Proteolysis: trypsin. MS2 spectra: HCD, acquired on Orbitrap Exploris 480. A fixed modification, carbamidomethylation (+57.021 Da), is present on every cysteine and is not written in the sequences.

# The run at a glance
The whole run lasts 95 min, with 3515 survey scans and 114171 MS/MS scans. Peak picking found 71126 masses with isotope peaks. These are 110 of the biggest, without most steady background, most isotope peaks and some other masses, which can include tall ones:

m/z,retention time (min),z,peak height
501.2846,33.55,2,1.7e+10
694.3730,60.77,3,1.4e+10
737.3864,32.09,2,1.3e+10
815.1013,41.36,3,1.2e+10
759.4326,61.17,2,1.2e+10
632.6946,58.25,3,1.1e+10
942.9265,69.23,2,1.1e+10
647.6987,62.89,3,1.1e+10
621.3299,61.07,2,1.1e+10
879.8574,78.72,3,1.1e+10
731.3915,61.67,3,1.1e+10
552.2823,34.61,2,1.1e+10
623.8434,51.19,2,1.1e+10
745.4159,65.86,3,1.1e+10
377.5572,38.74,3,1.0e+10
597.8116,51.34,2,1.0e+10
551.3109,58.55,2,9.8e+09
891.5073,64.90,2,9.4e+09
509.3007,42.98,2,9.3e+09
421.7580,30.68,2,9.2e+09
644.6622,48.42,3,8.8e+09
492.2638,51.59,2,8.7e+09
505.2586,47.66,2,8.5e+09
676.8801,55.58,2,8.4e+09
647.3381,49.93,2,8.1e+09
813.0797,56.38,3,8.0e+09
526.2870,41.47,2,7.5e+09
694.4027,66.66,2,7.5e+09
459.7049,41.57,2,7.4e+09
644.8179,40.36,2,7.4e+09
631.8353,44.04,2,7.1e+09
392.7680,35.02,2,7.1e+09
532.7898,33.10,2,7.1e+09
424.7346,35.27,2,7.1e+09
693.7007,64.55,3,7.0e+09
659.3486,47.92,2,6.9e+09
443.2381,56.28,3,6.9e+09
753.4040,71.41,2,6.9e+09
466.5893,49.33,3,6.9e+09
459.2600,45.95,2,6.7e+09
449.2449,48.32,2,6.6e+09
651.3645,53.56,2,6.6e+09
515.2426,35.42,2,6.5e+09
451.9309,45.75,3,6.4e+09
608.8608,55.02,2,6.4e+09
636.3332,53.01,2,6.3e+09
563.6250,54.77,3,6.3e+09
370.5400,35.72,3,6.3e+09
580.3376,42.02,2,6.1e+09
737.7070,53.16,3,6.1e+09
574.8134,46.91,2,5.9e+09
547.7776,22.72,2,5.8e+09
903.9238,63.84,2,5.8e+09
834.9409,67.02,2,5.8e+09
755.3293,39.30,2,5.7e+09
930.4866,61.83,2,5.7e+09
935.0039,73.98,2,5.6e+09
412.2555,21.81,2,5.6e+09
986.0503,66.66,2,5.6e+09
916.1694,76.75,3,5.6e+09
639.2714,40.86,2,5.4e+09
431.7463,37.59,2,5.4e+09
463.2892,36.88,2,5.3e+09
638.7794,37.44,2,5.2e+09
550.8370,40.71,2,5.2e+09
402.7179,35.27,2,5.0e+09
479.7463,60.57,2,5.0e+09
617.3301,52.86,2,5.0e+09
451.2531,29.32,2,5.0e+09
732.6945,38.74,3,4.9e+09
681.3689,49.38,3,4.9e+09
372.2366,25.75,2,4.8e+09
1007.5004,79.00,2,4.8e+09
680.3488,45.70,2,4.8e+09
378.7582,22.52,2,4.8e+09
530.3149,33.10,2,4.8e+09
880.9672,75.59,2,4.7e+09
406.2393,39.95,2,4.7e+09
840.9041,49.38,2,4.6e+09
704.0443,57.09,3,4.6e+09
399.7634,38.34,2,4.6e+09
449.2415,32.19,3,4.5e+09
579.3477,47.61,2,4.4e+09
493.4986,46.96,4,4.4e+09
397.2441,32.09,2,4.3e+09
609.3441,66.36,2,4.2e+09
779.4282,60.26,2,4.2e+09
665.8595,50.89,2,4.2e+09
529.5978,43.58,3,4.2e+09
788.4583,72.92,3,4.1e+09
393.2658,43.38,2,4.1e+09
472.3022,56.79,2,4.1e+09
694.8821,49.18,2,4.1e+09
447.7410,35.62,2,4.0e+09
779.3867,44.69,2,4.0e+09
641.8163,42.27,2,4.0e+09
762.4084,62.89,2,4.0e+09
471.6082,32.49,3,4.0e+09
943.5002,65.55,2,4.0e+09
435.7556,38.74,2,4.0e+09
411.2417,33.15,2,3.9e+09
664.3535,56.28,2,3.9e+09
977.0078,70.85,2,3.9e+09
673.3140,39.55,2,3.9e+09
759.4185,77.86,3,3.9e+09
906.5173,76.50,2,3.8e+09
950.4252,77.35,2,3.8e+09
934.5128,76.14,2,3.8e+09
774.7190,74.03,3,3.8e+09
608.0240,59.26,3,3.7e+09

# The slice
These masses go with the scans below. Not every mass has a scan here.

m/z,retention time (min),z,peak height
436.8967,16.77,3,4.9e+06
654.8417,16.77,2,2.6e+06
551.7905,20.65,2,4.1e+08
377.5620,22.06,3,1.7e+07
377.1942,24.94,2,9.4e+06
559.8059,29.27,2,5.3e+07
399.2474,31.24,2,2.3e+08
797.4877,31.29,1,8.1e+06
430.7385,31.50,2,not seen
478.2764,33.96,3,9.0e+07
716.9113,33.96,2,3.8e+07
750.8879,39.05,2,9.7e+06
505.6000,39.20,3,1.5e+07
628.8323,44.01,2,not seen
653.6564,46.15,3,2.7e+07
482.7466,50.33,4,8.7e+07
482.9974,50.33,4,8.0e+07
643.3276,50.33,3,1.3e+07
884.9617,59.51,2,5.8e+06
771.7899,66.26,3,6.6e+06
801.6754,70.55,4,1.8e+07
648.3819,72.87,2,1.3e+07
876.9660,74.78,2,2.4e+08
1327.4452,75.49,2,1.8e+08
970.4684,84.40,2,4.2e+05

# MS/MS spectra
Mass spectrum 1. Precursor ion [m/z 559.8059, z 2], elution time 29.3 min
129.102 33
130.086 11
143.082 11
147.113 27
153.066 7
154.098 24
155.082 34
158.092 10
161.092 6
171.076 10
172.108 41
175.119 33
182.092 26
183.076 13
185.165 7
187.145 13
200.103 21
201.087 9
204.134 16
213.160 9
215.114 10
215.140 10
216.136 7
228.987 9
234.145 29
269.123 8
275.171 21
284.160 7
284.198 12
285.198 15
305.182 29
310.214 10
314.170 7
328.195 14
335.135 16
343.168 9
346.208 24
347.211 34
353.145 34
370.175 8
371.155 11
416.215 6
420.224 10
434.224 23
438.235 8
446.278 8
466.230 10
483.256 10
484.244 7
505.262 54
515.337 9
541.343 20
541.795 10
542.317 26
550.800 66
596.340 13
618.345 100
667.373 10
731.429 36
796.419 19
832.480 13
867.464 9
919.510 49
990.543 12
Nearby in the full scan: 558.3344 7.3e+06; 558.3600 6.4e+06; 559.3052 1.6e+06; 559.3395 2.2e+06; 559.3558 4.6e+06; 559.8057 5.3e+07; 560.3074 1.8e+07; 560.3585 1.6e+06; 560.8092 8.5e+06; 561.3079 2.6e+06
Plausible peptides:
- QASTILAEASK (0.99)
Identified fragments: y_6 at 618.345 | parent-H2O++ at 550.800 | y_5 at 505.262 | y_9 at 919.510 | a_2 at 172.108 | y_7 at 731.429 | y_1-H2O at 129.102 | y_3 at 305.182 | y_2 at 234.145 | y_1 at 147.113 | b_2-H2O at 182.092 | y_4 at 434.224 | b_2 at 200.103 | b_8-H2O at 796.419 | y_8 at 832.480 | b_6-H2O at 596.340 | b_2-NH3 at 183.076 | int TI-CO at 187.145 | y_10 at 990.543 | b_4-NH3 at 371.155 | y_1-NH3 at 130.086 | b_7-H2O at 667.373 | int TI at 215.140 | b_5-H2O at 483.256 | int AE at 201.087 | b_9-H2O at 867.464 | b_3-H2O at 269.123 | b_4-H2O at 370.175 | int LAE at 314.170 | y_2-H2O at 216.136 | b_5-NH3 at 484.244 | y_4-H2O at 416.215

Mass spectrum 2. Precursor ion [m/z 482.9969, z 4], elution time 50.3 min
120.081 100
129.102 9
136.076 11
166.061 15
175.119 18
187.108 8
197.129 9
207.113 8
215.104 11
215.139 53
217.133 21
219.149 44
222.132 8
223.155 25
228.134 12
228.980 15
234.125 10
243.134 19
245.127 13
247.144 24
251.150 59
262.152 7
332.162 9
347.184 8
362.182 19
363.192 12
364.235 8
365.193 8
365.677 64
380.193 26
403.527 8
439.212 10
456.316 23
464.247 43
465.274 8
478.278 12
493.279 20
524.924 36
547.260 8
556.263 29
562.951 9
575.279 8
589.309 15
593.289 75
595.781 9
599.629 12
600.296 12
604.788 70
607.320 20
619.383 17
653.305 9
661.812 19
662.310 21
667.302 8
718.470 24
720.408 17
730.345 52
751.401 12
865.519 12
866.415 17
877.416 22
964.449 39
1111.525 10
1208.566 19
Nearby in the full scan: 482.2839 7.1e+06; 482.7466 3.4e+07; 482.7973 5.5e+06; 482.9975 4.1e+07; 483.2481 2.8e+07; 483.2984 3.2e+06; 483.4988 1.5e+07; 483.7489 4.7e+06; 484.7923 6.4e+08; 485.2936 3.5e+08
Plausible peptides:
- LELHLNPFSFHETTSR at M+1 (0.99)
Identified fragments: Imm-F at 120.081 | y_5 at 593.289 | y_10++ at 604.788 | y_6++ at 365.677 | int LH at 251.150 | a_2 at 215.139 | y_6 at 730.345 | y_4 at 464.247 | y_8 at 964.449 | y_13+++ at 524.924 | y_9++ at 556.263 | int ELH at 380.193 | int LH-CO at 223.155 | b_4++ at 247.144 | y_7 at 877.416 | y_11++ 13C at 662.310 | b_4 at 493.279 | y_10 at 1208.566 | y_11++ at 661.812 | b_2 at 243.134 | int ELH-H2O at 362.182 | y_1 at 175.119 | b_6 at 720.408 | y_2-NH3 at 245.127 | int LHLN at 478.278 | int LN at 228.134 | y_9 at 1111.525 | y_7++ at 439.212 | y_10-H2O++ at 595.781 | int PFS at 332.162 | int HLN at 365.193 | y_5-H2O at 575.279 | y_9-H2O++ at 547.260 | y_10+++ at 403.527 | int LHL at 364.235 | y_2 at 262.152

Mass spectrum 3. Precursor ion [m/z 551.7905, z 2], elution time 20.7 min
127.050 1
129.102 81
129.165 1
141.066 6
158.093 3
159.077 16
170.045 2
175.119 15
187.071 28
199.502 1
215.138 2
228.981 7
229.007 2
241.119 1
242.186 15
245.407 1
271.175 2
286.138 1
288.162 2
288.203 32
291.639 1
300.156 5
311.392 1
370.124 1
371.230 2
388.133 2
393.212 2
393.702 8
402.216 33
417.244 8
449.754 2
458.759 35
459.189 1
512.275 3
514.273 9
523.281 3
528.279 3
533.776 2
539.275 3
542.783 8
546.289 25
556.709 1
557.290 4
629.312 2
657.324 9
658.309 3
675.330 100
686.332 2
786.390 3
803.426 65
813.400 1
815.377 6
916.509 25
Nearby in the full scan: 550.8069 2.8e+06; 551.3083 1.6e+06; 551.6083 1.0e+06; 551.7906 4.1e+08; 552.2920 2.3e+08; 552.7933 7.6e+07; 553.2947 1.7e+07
Plausible peptides: no confident match

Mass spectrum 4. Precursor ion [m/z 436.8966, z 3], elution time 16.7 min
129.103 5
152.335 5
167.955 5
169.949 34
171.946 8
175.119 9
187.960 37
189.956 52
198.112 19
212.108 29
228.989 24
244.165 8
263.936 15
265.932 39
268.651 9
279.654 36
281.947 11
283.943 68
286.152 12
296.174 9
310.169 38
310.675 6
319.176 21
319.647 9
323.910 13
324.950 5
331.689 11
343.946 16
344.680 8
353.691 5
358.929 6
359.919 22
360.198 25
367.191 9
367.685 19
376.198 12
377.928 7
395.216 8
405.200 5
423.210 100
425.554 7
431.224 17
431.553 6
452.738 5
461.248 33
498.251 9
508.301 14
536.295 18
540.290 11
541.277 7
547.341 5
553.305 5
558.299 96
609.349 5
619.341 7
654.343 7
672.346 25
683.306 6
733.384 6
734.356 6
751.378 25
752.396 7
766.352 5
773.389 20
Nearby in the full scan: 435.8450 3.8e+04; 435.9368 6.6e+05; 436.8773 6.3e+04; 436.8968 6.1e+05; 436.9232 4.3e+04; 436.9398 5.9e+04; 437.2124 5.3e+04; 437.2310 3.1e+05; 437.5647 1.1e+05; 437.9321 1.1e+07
Plausible peptides:
- REHLTNPTQGR (0.99)
Identified fragments: b_3 at 423.210 | y_5 at 558.299 | b_5-H2O++ at 310.169 | y_5++ at 279.654 | y_4 at 461.248 | b_3++ at 212.108 | y_6 at 672.346 | y_3 at 360.198 | b_6 at 751.378 | b_5++ at 319.176 | y_7 at 773.389 | b_6-NH3++ at 367.685 | b_4 at 536.295 | parent-NH3+++ at 431.224 | a_4 at 508.301 | b_6++ at 376.198 | b_2 at 286.152 | y_5-H2O at 540.290 | b_4++ at 268.651 | b_6-H2O++ at 367.191 | y_1 at 175.119 | a_3 at 395.216 | y_5-NH3 at 541.277 | b_6-NH3 at 734.356 | b_6-H2O at 733.384 | b_3-H2O at 405.200

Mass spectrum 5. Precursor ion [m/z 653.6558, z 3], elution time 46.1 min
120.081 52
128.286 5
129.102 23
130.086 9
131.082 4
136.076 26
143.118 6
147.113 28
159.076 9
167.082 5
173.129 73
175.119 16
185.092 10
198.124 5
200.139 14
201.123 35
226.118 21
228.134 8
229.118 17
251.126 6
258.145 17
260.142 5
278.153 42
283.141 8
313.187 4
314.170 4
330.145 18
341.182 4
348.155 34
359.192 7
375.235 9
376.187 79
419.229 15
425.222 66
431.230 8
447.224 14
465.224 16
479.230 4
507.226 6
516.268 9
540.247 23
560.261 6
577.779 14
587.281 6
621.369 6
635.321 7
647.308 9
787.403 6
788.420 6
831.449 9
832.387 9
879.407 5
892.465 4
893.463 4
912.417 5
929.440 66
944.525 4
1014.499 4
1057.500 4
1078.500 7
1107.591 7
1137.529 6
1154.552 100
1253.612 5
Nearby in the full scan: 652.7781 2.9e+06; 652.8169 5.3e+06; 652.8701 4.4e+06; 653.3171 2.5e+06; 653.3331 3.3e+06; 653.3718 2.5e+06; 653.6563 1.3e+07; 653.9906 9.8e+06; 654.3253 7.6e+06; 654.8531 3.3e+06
Plausible peptides:
- SLGTPSYVPQPGQMGFHR (0.99)
Identified fragments: y_10 at 1154.552 | a_2 at 173.129 | y_8 at 929.440 | Imm-F at 120.081 | b_2 at 201.123 | int PSY at 348.155 | Imm-Y at 136.076 | int PQ at 226.118 | int PSY-H2O at 330.145 | b_3 at 258.145 | y_8++ at 465.224 | y_1 at 175.119 | int PSYV at 447.224 | y_10++ at 577.779 | int PS at 185.092 | y_4 at 516.268 | y_5 at 647.308 | int GT at 159.076 | y_7 at 832.387 | int QPG at 283.141 | b_4 at 359.192 | y_10-NH3 at 1137.529 | b_8-H2O at 787.403 | int PQ-CO at 198.124 | int PS-H2O at 167.082 | y_11 at 1253.612 | y_8-NH3 at 912.417 | b_4-H2O at 341.182 | y_9 at 1057.500 | int GT-CO at 131.082

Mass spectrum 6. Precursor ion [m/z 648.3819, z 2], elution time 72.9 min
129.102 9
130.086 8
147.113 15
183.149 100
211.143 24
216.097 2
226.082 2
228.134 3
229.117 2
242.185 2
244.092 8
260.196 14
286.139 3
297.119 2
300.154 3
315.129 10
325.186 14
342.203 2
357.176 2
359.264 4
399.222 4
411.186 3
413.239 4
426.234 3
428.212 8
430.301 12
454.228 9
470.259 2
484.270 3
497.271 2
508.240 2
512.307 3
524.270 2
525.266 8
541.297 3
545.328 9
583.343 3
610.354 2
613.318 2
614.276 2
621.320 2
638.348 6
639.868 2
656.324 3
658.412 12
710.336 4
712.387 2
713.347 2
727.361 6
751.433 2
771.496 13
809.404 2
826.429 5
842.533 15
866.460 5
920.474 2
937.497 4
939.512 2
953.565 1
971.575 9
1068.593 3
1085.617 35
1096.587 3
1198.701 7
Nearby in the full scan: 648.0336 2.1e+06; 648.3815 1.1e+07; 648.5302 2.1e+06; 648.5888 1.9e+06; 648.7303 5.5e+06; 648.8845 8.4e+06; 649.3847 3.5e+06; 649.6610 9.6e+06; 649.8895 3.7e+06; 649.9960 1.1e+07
Plausible peptides:
- PINEALLDAVIK (0.99)
Identified fragments: a_2 at 183.149 | y_10 at 1085.617 | b_2 at 211.143 | y_8 at 842.533 | y_1 at 147.113 | b_3 at 325.186 | y_2 at 260.196 | y_7 at 771.496 | y_4 at 430.301 | y_6 at 658.412 | int NEA at 315.129 | b_4 at 454.228 | y_9 at 971.575 | y_5 at 545.328 | y_1-H2O at 129.102 | int NE at 244.092 | b_5 at 525.266 | y_1-NH3 at 130.086 | int INEA at 428.212 | y_11 at 1198.701 | b_6 at 638.348 | b_8 at 866.460 | int LDAV at 399.222 | b_9 at 937.497 | y_3 at 359.264 | int ALLD at 413.239 | a_4 at 426.234 | y_10-NH3 at 1068.593 | int IN at 228.134 | int LDA at 300.154 | int DAV at 286.139 | int NE-H2O at 226.082 | int NEA-H2O at 297.119 | int NE-CO at 216.097 | int LLD at 342.203 | b_7 at 751.433 | b_5-NH3 at 508.240 | int INE at 357.176 | b_6-NH3 at 621.320 | parent-NH3++ at 639.868 | int LD at 229.117 | a_5 at 497.271 | y_2-H2O at 242.185 | b_9-NH3 at 920.474 | a_6 at 610.354 | y_9-H2O at 953.565

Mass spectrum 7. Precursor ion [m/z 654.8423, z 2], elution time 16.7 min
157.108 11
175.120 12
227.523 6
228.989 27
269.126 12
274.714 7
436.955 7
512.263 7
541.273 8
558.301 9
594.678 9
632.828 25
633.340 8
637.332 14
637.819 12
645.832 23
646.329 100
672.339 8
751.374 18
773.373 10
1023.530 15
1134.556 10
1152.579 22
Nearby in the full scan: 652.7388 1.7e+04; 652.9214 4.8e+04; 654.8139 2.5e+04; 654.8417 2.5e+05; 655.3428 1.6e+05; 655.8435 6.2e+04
Same neutral mass as scan 4, in a different charge state and at about the same time. The peaks in common include that scan's b_6, y_1, y_5 and y_6.
Plausible peptides:
- REHLTNPTQGR (0.99)
Identified fragments: parent-NH3++ at 646.329 | parent-H2O++ at 645.832 | y_10 at 1152.579 | b_6 at 751.374 | y_9 at 1023.530 | b_5 at 637.332 | y_1 at 175.120 | b_2-NH3 at 269.126 | y_1-H2O at 157.108 | b_10 at 1134.556 | y_5 at 558.301 | y_5-NH3 at 541.273 | y_6 at 672.339 | y_9++ at 512.263

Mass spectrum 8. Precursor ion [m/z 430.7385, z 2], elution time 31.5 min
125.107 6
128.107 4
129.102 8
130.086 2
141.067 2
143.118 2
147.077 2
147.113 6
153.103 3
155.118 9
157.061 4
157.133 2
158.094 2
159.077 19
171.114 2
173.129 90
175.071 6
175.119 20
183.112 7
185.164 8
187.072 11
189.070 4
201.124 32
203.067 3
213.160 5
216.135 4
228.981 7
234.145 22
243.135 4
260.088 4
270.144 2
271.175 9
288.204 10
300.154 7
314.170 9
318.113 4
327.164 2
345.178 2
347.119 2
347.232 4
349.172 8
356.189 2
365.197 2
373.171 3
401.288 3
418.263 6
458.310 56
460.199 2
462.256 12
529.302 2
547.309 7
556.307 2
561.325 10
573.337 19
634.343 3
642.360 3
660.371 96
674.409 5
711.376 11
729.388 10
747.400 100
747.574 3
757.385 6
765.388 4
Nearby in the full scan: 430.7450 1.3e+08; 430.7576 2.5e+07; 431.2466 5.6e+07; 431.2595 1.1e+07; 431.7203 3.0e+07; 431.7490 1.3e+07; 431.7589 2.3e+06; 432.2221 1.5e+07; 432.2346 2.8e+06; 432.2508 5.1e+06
Plausible peptides:
- DAIVIDSK (0.90)
Identified fragments: y_2 at 234.145 | a_2 at 159.077 | y_4 at 462.256 | b_2 at 187.072 | y_5 at 561.325 | y_1-H2O at 129.102 | y_3 at 349.172 | b_3 at 300.154 | y_1 at 147.113 | y_6 at 674.409 | y_2-H2O at 216.135 | y_1-NH3 at 130.086

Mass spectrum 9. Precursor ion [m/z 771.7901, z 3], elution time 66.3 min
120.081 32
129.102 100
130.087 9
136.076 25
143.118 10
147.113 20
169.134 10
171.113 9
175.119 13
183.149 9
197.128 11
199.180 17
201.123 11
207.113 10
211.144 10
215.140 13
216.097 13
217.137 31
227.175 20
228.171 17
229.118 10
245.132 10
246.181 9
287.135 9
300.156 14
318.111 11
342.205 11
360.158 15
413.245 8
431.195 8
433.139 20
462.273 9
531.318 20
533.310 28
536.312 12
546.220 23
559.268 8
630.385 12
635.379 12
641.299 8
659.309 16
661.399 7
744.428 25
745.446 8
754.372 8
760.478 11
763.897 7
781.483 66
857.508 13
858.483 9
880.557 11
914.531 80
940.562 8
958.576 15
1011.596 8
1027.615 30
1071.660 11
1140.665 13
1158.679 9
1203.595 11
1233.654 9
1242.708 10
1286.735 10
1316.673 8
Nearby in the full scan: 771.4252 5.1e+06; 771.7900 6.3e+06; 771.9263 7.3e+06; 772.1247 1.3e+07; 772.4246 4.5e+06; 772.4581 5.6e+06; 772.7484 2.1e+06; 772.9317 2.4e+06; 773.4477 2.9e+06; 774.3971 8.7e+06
Plausible peptides:
- VKPGPPLAPTLSQLGLNVGEVVK (0.99)
Identified fragments: y_1-H2O at 129.102 | y_9 at 914.531 | y_10 at 1027.615 | int PGPPLA at 533.310 | y_7 at 744.428 | y_5 at 531.318 | y_1 at 147.113 | b_2 at 228.171 | b_10 at 958.576 | y_6 at 630.385 | b_11 at 1071.660 | b_8 at 760.478 | b_13 at 1286.735 | b_2-NH3 at 211.144 | y_12 at 1242.708 | b_5-NH3 at 462.273 | b_12 at 1158.679 | y_2 at 246.181 | y_1-NH3 at 130.087 | b_10-H2O at 940.562

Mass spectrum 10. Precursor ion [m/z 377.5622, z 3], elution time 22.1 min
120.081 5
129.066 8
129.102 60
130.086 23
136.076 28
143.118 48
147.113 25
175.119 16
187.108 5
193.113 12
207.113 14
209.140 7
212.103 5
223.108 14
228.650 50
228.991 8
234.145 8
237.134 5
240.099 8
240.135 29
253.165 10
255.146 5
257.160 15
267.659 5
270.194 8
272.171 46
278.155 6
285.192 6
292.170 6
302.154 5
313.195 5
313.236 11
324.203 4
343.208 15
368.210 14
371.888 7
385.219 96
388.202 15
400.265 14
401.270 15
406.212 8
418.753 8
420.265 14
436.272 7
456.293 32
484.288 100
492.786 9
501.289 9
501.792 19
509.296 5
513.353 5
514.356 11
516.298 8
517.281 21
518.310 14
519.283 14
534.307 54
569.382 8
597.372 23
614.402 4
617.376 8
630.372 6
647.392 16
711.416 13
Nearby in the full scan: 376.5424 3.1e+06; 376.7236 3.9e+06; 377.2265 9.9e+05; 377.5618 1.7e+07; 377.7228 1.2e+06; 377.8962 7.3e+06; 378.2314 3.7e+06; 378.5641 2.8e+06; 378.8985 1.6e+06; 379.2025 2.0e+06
Plausible peptides:
- LRDVLNK[+14.0157]MK (0.85)
- other (0.15)
Identified fragments: b_4 at 484.288 | b_3 at 385.219 | y_1-H2O at 129.102 | y_4 at 534.307 | a_4 at 456.293 | y_1 at 147.113 | y_1-NH3 at 130.086 | b_5 at 597.372 | y_4-NH3 at 517.281 | y_5 at 647.392 | int NK[+14.0157] at 257.160 | int NK[+14.0157]M at 388.202 | y_3 at 420.265 | b_6 at 711.416 | b_3++ at 193.113 | b_2-NH3 at 253.165 | b_8++ at 492.786 | int LNK[+14.0157]M at 501.289 | b_2 at 270.194 | y_4-H2O at 516.298 | b_7-NH3++ at 418.753 | parent-NH3+++ at 371.888 | y_2 at 278.155 | y_4++ at 267.659 | y_8++ at 509.296 | y_5++ at 324.203

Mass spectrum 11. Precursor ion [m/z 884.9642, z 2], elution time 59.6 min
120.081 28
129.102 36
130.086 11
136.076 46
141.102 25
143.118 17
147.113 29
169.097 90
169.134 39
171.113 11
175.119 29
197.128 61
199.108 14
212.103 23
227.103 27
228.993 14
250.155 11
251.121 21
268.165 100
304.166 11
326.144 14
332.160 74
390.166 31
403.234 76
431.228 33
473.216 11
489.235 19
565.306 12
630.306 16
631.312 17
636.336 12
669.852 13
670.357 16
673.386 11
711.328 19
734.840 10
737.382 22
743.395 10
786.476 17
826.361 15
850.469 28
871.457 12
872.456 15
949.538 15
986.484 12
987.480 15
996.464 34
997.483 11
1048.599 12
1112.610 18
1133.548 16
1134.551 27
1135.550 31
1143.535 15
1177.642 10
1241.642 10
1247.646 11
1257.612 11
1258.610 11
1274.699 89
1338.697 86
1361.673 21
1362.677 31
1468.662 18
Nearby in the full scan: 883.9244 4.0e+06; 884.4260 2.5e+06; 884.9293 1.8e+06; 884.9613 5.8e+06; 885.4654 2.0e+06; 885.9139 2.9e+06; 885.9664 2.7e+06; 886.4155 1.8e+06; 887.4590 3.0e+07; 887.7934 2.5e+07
Plausible peptides:
- VPAYPEYVLTALASM[+15.9949]K (0.99)
Identified fragments: b_3 at 268.165 | y_12-CH4SO at 1274.699 | y_12 at 1338.697 | a_4 at 403.234 | int PAY at 332.160 | b_2 at 197.128 | Imm-Y at 136.076 | a_2 at 169.134 | y_1-H2O at 129.102 | b_4 at 431.228 | int YPE at 390.166 | y_1 at 147.113 | y_8 at 850.469 | y_7 at 737.382 | int PEYV at 489.235 | y_10 at 1112.610 | y_8-CH4SO at 786.476 | y_12++ 13C at 670.357 | y_9 at 949.538 | y_12++ at 669.852 | y_5 at 565.306 | y_6 at 636.336 | y_10-CH4SO at 1048.599 | b_3-H2O at 250.155 | y_1-NH3 at 130.086 | y_7-CH4SO at 673.386 | y_11-CH4SO at 1177.642 | y_11 at 1241.642
Looks chimeric with: MFQGGIFDQLGGGFHR [z=2] - y_1 at 175.119 | y_6 at 630.306 | y_7 at 743.395 | y_8 at 871.457 | y_9 at 986.484 | y_10 at 1133.548

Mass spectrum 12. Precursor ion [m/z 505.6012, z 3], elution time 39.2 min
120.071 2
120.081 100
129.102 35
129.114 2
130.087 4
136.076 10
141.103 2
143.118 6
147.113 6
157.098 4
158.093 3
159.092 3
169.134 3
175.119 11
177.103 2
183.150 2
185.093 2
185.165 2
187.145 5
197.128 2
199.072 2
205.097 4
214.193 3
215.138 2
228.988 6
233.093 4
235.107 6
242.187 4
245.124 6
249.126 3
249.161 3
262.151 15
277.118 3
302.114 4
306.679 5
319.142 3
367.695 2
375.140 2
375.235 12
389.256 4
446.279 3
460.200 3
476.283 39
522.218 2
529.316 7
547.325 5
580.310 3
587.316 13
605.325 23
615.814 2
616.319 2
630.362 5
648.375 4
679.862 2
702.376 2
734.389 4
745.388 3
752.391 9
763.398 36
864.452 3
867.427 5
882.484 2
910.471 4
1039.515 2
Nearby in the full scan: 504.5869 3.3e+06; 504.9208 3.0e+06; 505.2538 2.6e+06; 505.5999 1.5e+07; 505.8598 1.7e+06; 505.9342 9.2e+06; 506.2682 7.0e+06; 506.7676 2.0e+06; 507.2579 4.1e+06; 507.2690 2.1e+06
Plausible peptides:
- K[+14.0157]VFGTTDFETISR (0.85)
- other (0.15)
Identified fragments: Imm-F at 120.081 | y_4 at 476.283 | b_7 at 763.398 | y_5 at 605.325 | y_2 at 262.151 | y_5-H2O at 587.316 | y_3 at 375.235 | y_1 at 175.119 | y_6 at 752.391 | b_5-H2O at 529.316 | y_2-NH3 at 245.124 | y_7 at 867.427 | b_5 at 547.325 | int TI-CO at 187.145 | b_6-H2O at 630.362 | y_6-H2O at 734.389 | int FG at 205.097 | b_3 at 389.256 | b_2 at 242.187 | b_6 at 648.375 | b_8 at 910.471 | b_4 at 446.279 | int FE at 277.118 | y_1-NH3 at 158.093 | b_7-H2O at 745.388 | a_2 at 214.193 | int FE-CO at 249.126 | int FG-CO at 177.103 | Imm-R at 129.114 | int TI at 215.138 | int TI-H2O at 197.128 | b_9 at 1039.515 | y_6-H2O++ at 367.695

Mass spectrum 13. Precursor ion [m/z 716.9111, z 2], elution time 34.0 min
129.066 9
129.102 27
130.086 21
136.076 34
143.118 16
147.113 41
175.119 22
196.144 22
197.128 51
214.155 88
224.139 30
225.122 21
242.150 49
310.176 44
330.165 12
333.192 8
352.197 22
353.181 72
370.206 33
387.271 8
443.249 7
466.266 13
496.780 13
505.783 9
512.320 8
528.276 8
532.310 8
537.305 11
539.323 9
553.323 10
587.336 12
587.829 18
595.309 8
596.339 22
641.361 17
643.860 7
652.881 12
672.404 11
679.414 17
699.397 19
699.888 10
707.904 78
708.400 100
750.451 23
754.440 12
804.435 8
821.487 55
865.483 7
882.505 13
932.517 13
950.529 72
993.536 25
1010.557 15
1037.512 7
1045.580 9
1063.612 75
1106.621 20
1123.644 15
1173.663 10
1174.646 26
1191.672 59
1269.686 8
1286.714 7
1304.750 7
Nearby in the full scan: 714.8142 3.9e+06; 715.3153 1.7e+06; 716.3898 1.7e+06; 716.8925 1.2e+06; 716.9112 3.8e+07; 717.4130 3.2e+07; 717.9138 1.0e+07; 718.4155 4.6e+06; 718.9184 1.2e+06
Plausible peptides:
- QLQLEAAK[+14.0157]NIYK (0.90)
Identified fragments: parent-NH3++ at 708.400 | a_2 at 214.155 | parent-H2O++ at 707.904 | y_9 at 1063.612 | y_8 at 950.529 | b_3-NH3 at 353.181 | y_10 at 1191.672 | y_7 at 821.487 | b_2 at 242.150 | y_2 at 310.176 | y_1 at 147.113 | Imm-Y at 136.076 | b_3 at 370.206 | b_2-H2O at 224.139 | y_1-H2O at 129.102 | y_10-NH3 at 1174.646 | b_9-NH3 at 993.536 | y_6 at 750.451 | b_3-H2O at 352.197 | y_10++ at 596.339 | b_2-NH3 at 225.122 | y_1-NH3 at 130.086 | b_10-NH3 at 1106.621 | y_10-NH3++ at 587.829 | y_5 at 679.414 | b_10 at 1123.644 | b_9 at 1010.557 | b_9-H2O++ at 496.780 | b_4-NH3 at 466.266 | y_8-H2O at 932.517 | y_10-H2O++ at 587.336 | y_11++ at 652.881 | y_4 at 537.305 | y_10-H2O at 1173.663 | b_10-H2O++ at 553.323 | b_9++ at 505.783 | y_9++ at 532.310 | b_11-NH3 at 1269.686 | b_5-NH3 at 595.309 | b_11 at 1286.714 | y_11 at 1304.750 | b_11++ at 643.860

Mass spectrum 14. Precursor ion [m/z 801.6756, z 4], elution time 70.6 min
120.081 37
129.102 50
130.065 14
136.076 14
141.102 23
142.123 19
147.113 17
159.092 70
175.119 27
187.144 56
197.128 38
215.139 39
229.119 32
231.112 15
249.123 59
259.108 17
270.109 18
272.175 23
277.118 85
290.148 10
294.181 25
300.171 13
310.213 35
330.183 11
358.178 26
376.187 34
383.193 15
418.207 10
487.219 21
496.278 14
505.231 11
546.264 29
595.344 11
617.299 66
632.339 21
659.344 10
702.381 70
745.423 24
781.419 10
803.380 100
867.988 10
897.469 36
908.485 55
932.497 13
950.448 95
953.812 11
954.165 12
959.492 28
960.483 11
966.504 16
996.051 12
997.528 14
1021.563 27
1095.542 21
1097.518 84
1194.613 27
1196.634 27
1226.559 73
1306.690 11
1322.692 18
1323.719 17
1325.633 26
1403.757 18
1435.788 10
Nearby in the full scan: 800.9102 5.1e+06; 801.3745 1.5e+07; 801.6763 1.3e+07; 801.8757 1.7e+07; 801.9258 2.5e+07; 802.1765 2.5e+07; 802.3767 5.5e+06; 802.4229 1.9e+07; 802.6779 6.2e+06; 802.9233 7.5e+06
Plausible peptides:
- LTLWGNQGDEVKEGQIIKVENAWTTVFK (0.99)
Identified fragments: Imm-W at 159.092 | a_2 at 187.144 | y_1-H2O at 129.102 | b_2 at 215.139 | y_3++ at 197.128 | Imm-F at 120.081 | y_24+++ at 897.469 | b_3-H2O at 310.213 | y_25+++ at 959.492 | y_10 at 1194.613 | y_2 at 294.181 | y_9 at 1095.542 | y_1 at 147.113 | y_8 at 966.504 | y_17++ at 996.051 | y_5 at 595.344 | y_6 at 781.419 | y_12 at 1435.788

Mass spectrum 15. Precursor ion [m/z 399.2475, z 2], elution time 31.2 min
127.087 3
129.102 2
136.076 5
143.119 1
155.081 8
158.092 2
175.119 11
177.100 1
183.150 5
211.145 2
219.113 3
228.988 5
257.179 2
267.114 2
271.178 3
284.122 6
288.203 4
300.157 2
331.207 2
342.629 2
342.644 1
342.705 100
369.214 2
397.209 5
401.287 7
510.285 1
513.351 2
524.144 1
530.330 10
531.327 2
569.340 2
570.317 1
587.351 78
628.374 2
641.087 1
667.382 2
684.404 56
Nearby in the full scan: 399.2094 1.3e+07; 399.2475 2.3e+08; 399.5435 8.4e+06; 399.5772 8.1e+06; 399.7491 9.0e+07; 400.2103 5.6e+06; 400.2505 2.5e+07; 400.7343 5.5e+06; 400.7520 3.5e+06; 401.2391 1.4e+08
Plausible peptides:
- IPGEIIR (0.99)
Identified fragments: y_6++ at 342.705 | y_5 at 587.351 | y_6 at 684.404 | y_1 at 175.119 | y_4 at 530.330 | int PG at 155.081 | y_3 at 401.287 | int PGE at 284.122 | b_4 at 397.209 | a_2 at 183.150 | y_2 at 288.203 | y_2-NH3 at 271.178 | int PG-CO at 127.087 | a_4 at 369.214 | y_5-H2O at 569.340 | b_2 at 211.145 | y_6-NH3 at 667.382 | int GEI at 300.157 | y_1-NH3 at 158.092

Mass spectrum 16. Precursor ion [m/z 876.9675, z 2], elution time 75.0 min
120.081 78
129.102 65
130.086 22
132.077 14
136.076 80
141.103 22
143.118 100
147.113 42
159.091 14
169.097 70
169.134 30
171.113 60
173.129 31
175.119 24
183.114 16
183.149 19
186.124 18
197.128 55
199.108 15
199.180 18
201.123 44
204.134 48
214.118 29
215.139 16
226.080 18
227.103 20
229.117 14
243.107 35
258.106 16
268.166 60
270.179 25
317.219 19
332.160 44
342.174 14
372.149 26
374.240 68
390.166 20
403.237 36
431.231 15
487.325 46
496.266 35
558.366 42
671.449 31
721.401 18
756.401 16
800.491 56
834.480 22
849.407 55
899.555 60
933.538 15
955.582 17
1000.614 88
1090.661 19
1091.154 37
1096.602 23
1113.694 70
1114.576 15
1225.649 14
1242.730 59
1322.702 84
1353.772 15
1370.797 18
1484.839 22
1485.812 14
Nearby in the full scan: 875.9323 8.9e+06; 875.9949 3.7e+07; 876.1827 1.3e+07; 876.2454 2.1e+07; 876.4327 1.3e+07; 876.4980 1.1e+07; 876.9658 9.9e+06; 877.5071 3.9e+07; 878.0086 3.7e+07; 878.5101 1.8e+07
Relative to scan 11, the neutral mass is about 15.99 Da lighter. Shared peaks include scan 11's b_2, b_3, b_4 and y_1. Shifted by that mass: that scan's y_7 to 721.401, y_8 to 834.480, y_9 to 933.538, y_10 to 1096.602, y_11 to 1225.649.
Plausible peptides:
- VPAYPEYVLTALASMK (0.99)
Identified fragments: y_12 at 1322.702 | Imm-Y at 136.076 | y_1-H2O at 129.102 | b_3 at 268.166 | b_2 at 197.128 | int PAY at 332.160 | y_1 at 147.113 | a_4 at 403.237 | a_2 at 169.134 | y_10 at 1096.602 | y_8 at 834.480 | y_1-NH3 at 130.086 | int YPE at 390.166 | y_7 at 721.401 | y_9 at 933.538 | b_4 at 431.231 | y_11 at 1225.649

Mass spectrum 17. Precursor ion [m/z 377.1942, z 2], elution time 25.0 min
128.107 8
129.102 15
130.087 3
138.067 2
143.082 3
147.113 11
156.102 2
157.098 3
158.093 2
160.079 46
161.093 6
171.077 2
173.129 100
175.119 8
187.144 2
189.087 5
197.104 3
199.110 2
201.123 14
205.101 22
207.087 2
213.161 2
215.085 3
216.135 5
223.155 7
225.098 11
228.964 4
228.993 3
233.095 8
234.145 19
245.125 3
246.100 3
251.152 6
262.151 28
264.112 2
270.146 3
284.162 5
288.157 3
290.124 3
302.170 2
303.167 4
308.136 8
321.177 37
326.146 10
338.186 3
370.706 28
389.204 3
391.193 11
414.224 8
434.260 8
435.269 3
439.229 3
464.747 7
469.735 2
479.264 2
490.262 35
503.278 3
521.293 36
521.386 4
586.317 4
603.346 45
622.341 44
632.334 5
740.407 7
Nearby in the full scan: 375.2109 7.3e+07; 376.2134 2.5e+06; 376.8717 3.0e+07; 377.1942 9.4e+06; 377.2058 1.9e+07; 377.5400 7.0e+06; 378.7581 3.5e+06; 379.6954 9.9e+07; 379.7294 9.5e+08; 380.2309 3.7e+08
Plausible peptides:
- MTSLSSK (0.99)
Identified fragments: y_6 at 622.341 | y_3 at 321.177 | y_5 at 521.293 | a_2 at 205.101 | y_2 at 234.145 | y_1-H2O at 129.102 | y_1 at 147.113 | b_2 at 233.095 | y_4 at 434.260 | int TSL-H2O at 284.162 | y_2-H2O at 216.135 | y_3-H2O at 303.167 | b_2-H2O at 215.085 | int SLS-H2O at 270.146 | int TSLS at 389.204 | int SLS at 288.157 | y_1-NH3 at 130.087 | y_5-H2O at 503.278 | int TSL at 302.170

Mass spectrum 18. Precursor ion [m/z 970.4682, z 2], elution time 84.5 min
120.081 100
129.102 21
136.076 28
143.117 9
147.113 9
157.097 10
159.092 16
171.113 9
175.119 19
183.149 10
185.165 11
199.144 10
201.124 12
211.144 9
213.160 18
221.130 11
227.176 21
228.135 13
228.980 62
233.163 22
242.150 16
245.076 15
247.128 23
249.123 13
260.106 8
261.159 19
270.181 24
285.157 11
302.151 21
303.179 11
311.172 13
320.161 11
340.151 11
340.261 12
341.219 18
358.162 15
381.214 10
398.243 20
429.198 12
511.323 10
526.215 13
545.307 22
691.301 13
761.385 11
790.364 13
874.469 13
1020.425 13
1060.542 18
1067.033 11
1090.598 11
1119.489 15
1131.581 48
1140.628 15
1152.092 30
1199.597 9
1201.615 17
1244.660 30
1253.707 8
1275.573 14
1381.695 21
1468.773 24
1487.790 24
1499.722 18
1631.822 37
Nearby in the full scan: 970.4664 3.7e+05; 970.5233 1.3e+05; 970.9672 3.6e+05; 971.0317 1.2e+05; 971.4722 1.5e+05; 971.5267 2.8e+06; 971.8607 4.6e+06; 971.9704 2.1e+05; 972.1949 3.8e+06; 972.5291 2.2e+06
Plausible peptides:
- EDLADFVDDVVGVATFLD (0.90)
Identified fragments: Imm-F at 120.081 | y_2 at 247.128 | int ATF-H2O at 302.151 | b_2 at 245.076 | b_3 at 358.162 | b_10 at 1119.489 | b_12 at 1275.573 | int GVA at 228.135 | b_5-H2O at 526.215 | b_9 at 1020.425 | b_7 at 790.364 | b_6 at 691.301 | b_4 at 429.198 | int ATF at 320.161 | b_3-H2O at 340.151

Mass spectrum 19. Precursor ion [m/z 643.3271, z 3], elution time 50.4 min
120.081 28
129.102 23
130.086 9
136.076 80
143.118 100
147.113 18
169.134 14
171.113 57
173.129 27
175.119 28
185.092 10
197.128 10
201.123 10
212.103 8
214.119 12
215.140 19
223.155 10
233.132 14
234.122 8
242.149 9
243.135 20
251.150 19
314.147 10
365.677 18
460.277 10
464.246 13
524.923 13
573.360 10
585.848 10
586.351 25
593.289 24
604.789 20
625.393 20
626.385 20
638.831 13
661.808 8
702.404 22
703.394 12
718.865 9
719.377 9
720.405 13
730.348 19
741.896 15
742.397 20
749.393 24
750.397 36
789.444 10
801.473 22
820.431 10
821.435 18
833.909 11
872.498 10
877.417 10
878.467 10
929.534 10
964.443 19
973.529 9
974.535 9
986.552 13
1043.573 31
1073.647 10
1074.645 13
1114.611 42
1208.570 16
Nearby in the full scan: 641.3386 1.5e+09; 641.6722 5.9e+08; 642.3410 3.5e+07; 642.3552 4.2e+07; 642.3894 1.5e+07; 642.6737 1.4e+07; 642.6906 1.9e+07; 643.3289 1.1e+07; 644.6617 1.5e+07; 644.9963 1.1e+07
Plausible peptides:
- LELHLNPFSFHETTSR (0.99)
Identified fragments: Imm-F at 120.081 | y_1 at 175.119 | y_5 at 593.289 | b_2 at 243.135 | y_10++ at 604.789 | y_8 at 964.443 | y_6 at 730.348 | a_2 at 215.140 | y_6++ at 365.677 | y_10 at 1208.570 | b_6 at 720.405 | y_4 at 464.246 | y_13+++ at 524.923 | b_14++ at 833.909 | y_7 at 877.417 | y_11++ at 661.808
Looks chimeric with: AVAGGGAVEIEIAK [z=2] - y_1 at 147.113 | b_2 at 171.113 | b_3 at 242.149 | y_4 at 460.277 | y_5 at 573.360 | y_6 at 702.404 | y_7 at 801.473 | y_9 at 929.534 | y_10 at 986.552 | y_11 at 1043.573 | y_12 at 1114.611

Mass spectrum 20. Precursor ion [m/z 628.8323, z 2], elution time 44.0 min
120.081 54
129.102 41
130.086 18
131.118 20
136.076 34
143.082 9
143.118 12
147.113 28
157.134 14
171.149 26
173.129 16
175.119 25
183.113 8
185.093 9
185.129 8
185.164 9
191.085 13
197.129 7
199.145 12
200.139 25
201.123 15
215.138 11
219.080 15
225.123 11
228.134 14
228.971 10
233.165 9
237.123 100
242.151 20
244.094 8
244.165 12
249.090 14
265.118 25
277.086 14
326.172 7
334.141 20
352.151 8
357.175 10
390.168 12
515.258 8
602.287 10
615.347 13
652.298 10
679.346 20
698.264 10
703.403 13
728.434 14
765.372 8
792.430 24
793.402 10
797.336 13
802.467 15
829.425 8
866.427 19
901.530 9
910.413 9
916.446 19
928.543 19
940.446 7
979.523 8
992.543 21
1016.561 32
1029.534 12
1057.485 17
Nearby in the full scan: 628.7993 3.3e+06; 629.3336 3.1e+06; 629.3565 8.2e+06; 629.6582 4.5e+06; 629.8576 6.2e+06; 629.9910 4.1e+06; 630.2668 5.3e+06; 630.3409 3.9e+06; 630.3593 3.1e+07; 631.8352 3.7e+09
Plausible peptides:
- NLLSNLSPQDR (0.90)
Identified fragments: y_1 at 175.119 | a_2 at 200.139 | y_8 at 916.446 | b_2 at 228.134 | y_9 at 1029.534 | y_5 at 602.287 | y_7 at 829.425 | y_4 at 515.258

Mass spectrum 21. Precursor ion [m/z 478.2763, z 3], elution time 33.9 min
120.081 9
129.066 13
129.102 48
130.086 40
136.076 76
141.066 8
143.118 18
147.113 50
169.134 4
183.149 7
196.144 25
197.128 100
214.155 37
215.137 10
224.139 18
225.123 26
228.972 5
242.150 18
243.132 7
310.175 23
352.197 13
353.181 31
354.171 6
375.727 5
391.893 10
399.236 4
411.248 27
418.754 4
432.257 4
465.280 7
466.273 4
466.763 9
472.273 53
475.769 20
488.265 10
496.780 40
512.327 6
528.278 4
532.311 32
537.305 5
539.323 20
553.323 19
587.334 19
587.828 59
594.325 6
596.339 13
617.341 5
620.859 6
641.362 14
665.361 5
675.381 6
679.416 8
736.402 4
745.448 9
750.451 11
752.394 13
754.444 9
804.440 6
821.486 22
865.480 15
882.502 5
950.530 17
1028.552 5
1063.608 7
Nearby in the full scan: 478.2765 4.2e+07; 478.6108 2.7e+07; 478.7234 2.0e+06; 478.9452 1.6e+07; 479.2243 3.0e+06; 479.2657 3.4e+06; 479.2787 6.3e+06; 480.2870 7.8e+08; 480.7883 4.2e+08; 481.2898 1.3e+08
The same neutral mass as scan 13, at another charge and at about the same time. Recurring here: that scan's y_4, y_5, y_6, y_7, y_8, y_9, y_9++ and y_10++.
Plausible peptides:
- QLQLEAAK[+14.0157]NIYK (0.90)
Identified fragments: Imm-Y at 136.076 | y_10-NH3++ at 587.828 | parent-H2O+++ at 472.273 | y_1 at 147.113 | y_1-H2O at 129.102 | y_1-NH3 at 130.086 | b_9-H2O++ at 496.780 | a_2 at 214.155 | y_9++ at 532.311 | b_3-NH3 at 353.181 | y_7++ at 411.248 | b_2-NH3 at 225.123 | y_2 at 310.175 | y_7 at 821.486 | y_8++ at 475.769 | y_10-H2O++ at 587.334 | b_10-H2O++ at 553.323 | b_2 at 242.150 | b_2-H2O at 224.139 | y_8 at 950.530 | y_10++ at 596.339 | b_3-H2O at 352.197 | y_6 at 750.451 | int LE-CO at 215.137 | y_8-H2O++ at 466.763 | y_5 at 679.416 | b_4-H2O at 465.280 | y_9 at 1063.608 | int LE at 243.132 | b_5-H2O at 594.325 | b_6-H2O at 665.361 | y_4 at 537.305 | y_6++ at 375.727 | int AAK[+14.0157]N at 399.236 | b_7-H2O at 736.402

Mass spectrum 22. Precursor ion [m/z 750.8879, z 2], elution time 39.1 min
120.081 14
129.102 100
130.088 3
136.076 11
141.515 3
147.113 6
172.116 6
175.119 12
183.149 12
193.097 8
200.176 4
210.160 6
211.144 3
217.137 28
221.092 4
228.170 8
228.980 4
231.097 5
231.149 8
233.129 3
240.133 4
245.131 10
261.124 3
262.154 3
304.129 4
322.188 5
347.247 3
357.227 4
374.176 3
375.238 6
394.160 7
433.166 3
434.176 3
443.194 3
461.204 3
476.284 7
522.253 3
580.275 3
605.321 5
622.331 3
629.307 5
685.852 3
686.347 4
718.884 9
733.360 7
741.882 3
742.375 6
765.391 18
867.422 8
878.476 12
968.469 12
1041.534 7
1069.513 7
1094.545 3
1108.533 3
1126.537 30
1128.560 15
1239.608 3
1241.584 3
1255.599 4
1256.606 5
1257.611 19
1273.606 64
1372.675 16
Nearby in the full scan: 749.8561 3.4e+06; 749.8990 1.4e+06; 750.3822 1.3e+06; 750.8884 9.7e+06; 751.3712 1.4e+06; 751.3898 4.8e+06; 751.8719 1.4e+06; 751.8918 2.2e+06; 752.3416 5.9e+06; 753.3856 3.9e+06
Against scan 12, the neutral mass is about 14.02 Da lighter. The peaks in common include that scan's y_1, y_2, y_4, y_5 and y_7. Moved by the same mass: that scan's b_2 to 228.170, b_3 to 375.238.
Plausible peptides:
- KVFGTTDFETISR (0.99)
Identified fragments: y_11 at 1273.606 | b_10 at 1126.537 | y_12 at 1372.675 | Imm-F at 120.081 | y_1 at 175.119 | y_8 at 968.469 | b_2 at 228.170 | y_7 at 867.422 | y_9 at 1069.513 | y_4 at 476.284 | parent-NH3++ at 742.375 | b_3 at 375.238 | b_2-H2O at 210.160 | y_5 at 605.321 | y_11-H2O 13C at 1256.606 | a_2 at 200.176 | y_11-H2O at 1255.599 | b_3-H2O at 357.227 | b_2-NH3 at 211.144 | y_2 at 262.154 | a_3 at 347.247 | parent-H2O++ at 741.882 | b_10-H2O at 1108.533

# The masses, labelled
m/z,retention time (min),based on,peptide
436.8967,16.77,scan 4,REHLTNPTQGR
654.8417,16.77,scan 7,REHLTNPTQGR
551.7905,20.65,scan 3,unassigned
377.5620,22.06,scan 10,LRDVLNK[+14.0157]MK
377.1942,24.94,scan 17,MTSLSSK
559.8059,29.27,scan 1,QASTILAEASK
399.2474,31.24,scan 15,IPGEIIR
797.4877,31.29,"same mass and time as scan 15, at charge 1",IPGEIIR
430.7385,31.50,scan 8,DAIVIDSK
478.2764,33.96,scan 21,QLQLEAAK[+14.0157]NIYK
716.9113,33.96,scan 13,QLQLEAAK[+14.0157]NIYK
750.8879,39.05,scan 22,KVFGTTDFETISR
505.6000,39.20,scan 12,K[+14.0157]VFGTTDFETISR
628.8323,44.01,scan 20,NLLSNLSPQDR
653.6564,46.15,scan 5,SLGTPSYVPQPGQMGFHR
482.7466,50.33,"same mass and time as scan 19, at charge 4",LELHLNPFSFHETTSR
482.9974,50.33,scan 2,LELHLNPFSFHETTSR at M+1
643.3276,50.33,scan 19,LELHLNPFSFHETTSR
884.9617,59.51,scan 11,VPAYPEYVLTALASM[+15.9949]K
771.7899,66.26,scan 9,VKPGPPLAPTLSQLGLNVGEVVK
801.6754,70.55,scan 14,LTLWGNQGDEVKEGQIIKVENAWTTVFK
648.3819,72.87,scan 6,PINEALLDAVIK
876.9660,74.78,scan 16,VPAYPEYVLTALASMK
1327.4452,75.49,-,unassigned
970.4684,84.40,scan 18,EDLADFVDDVVGVATFLD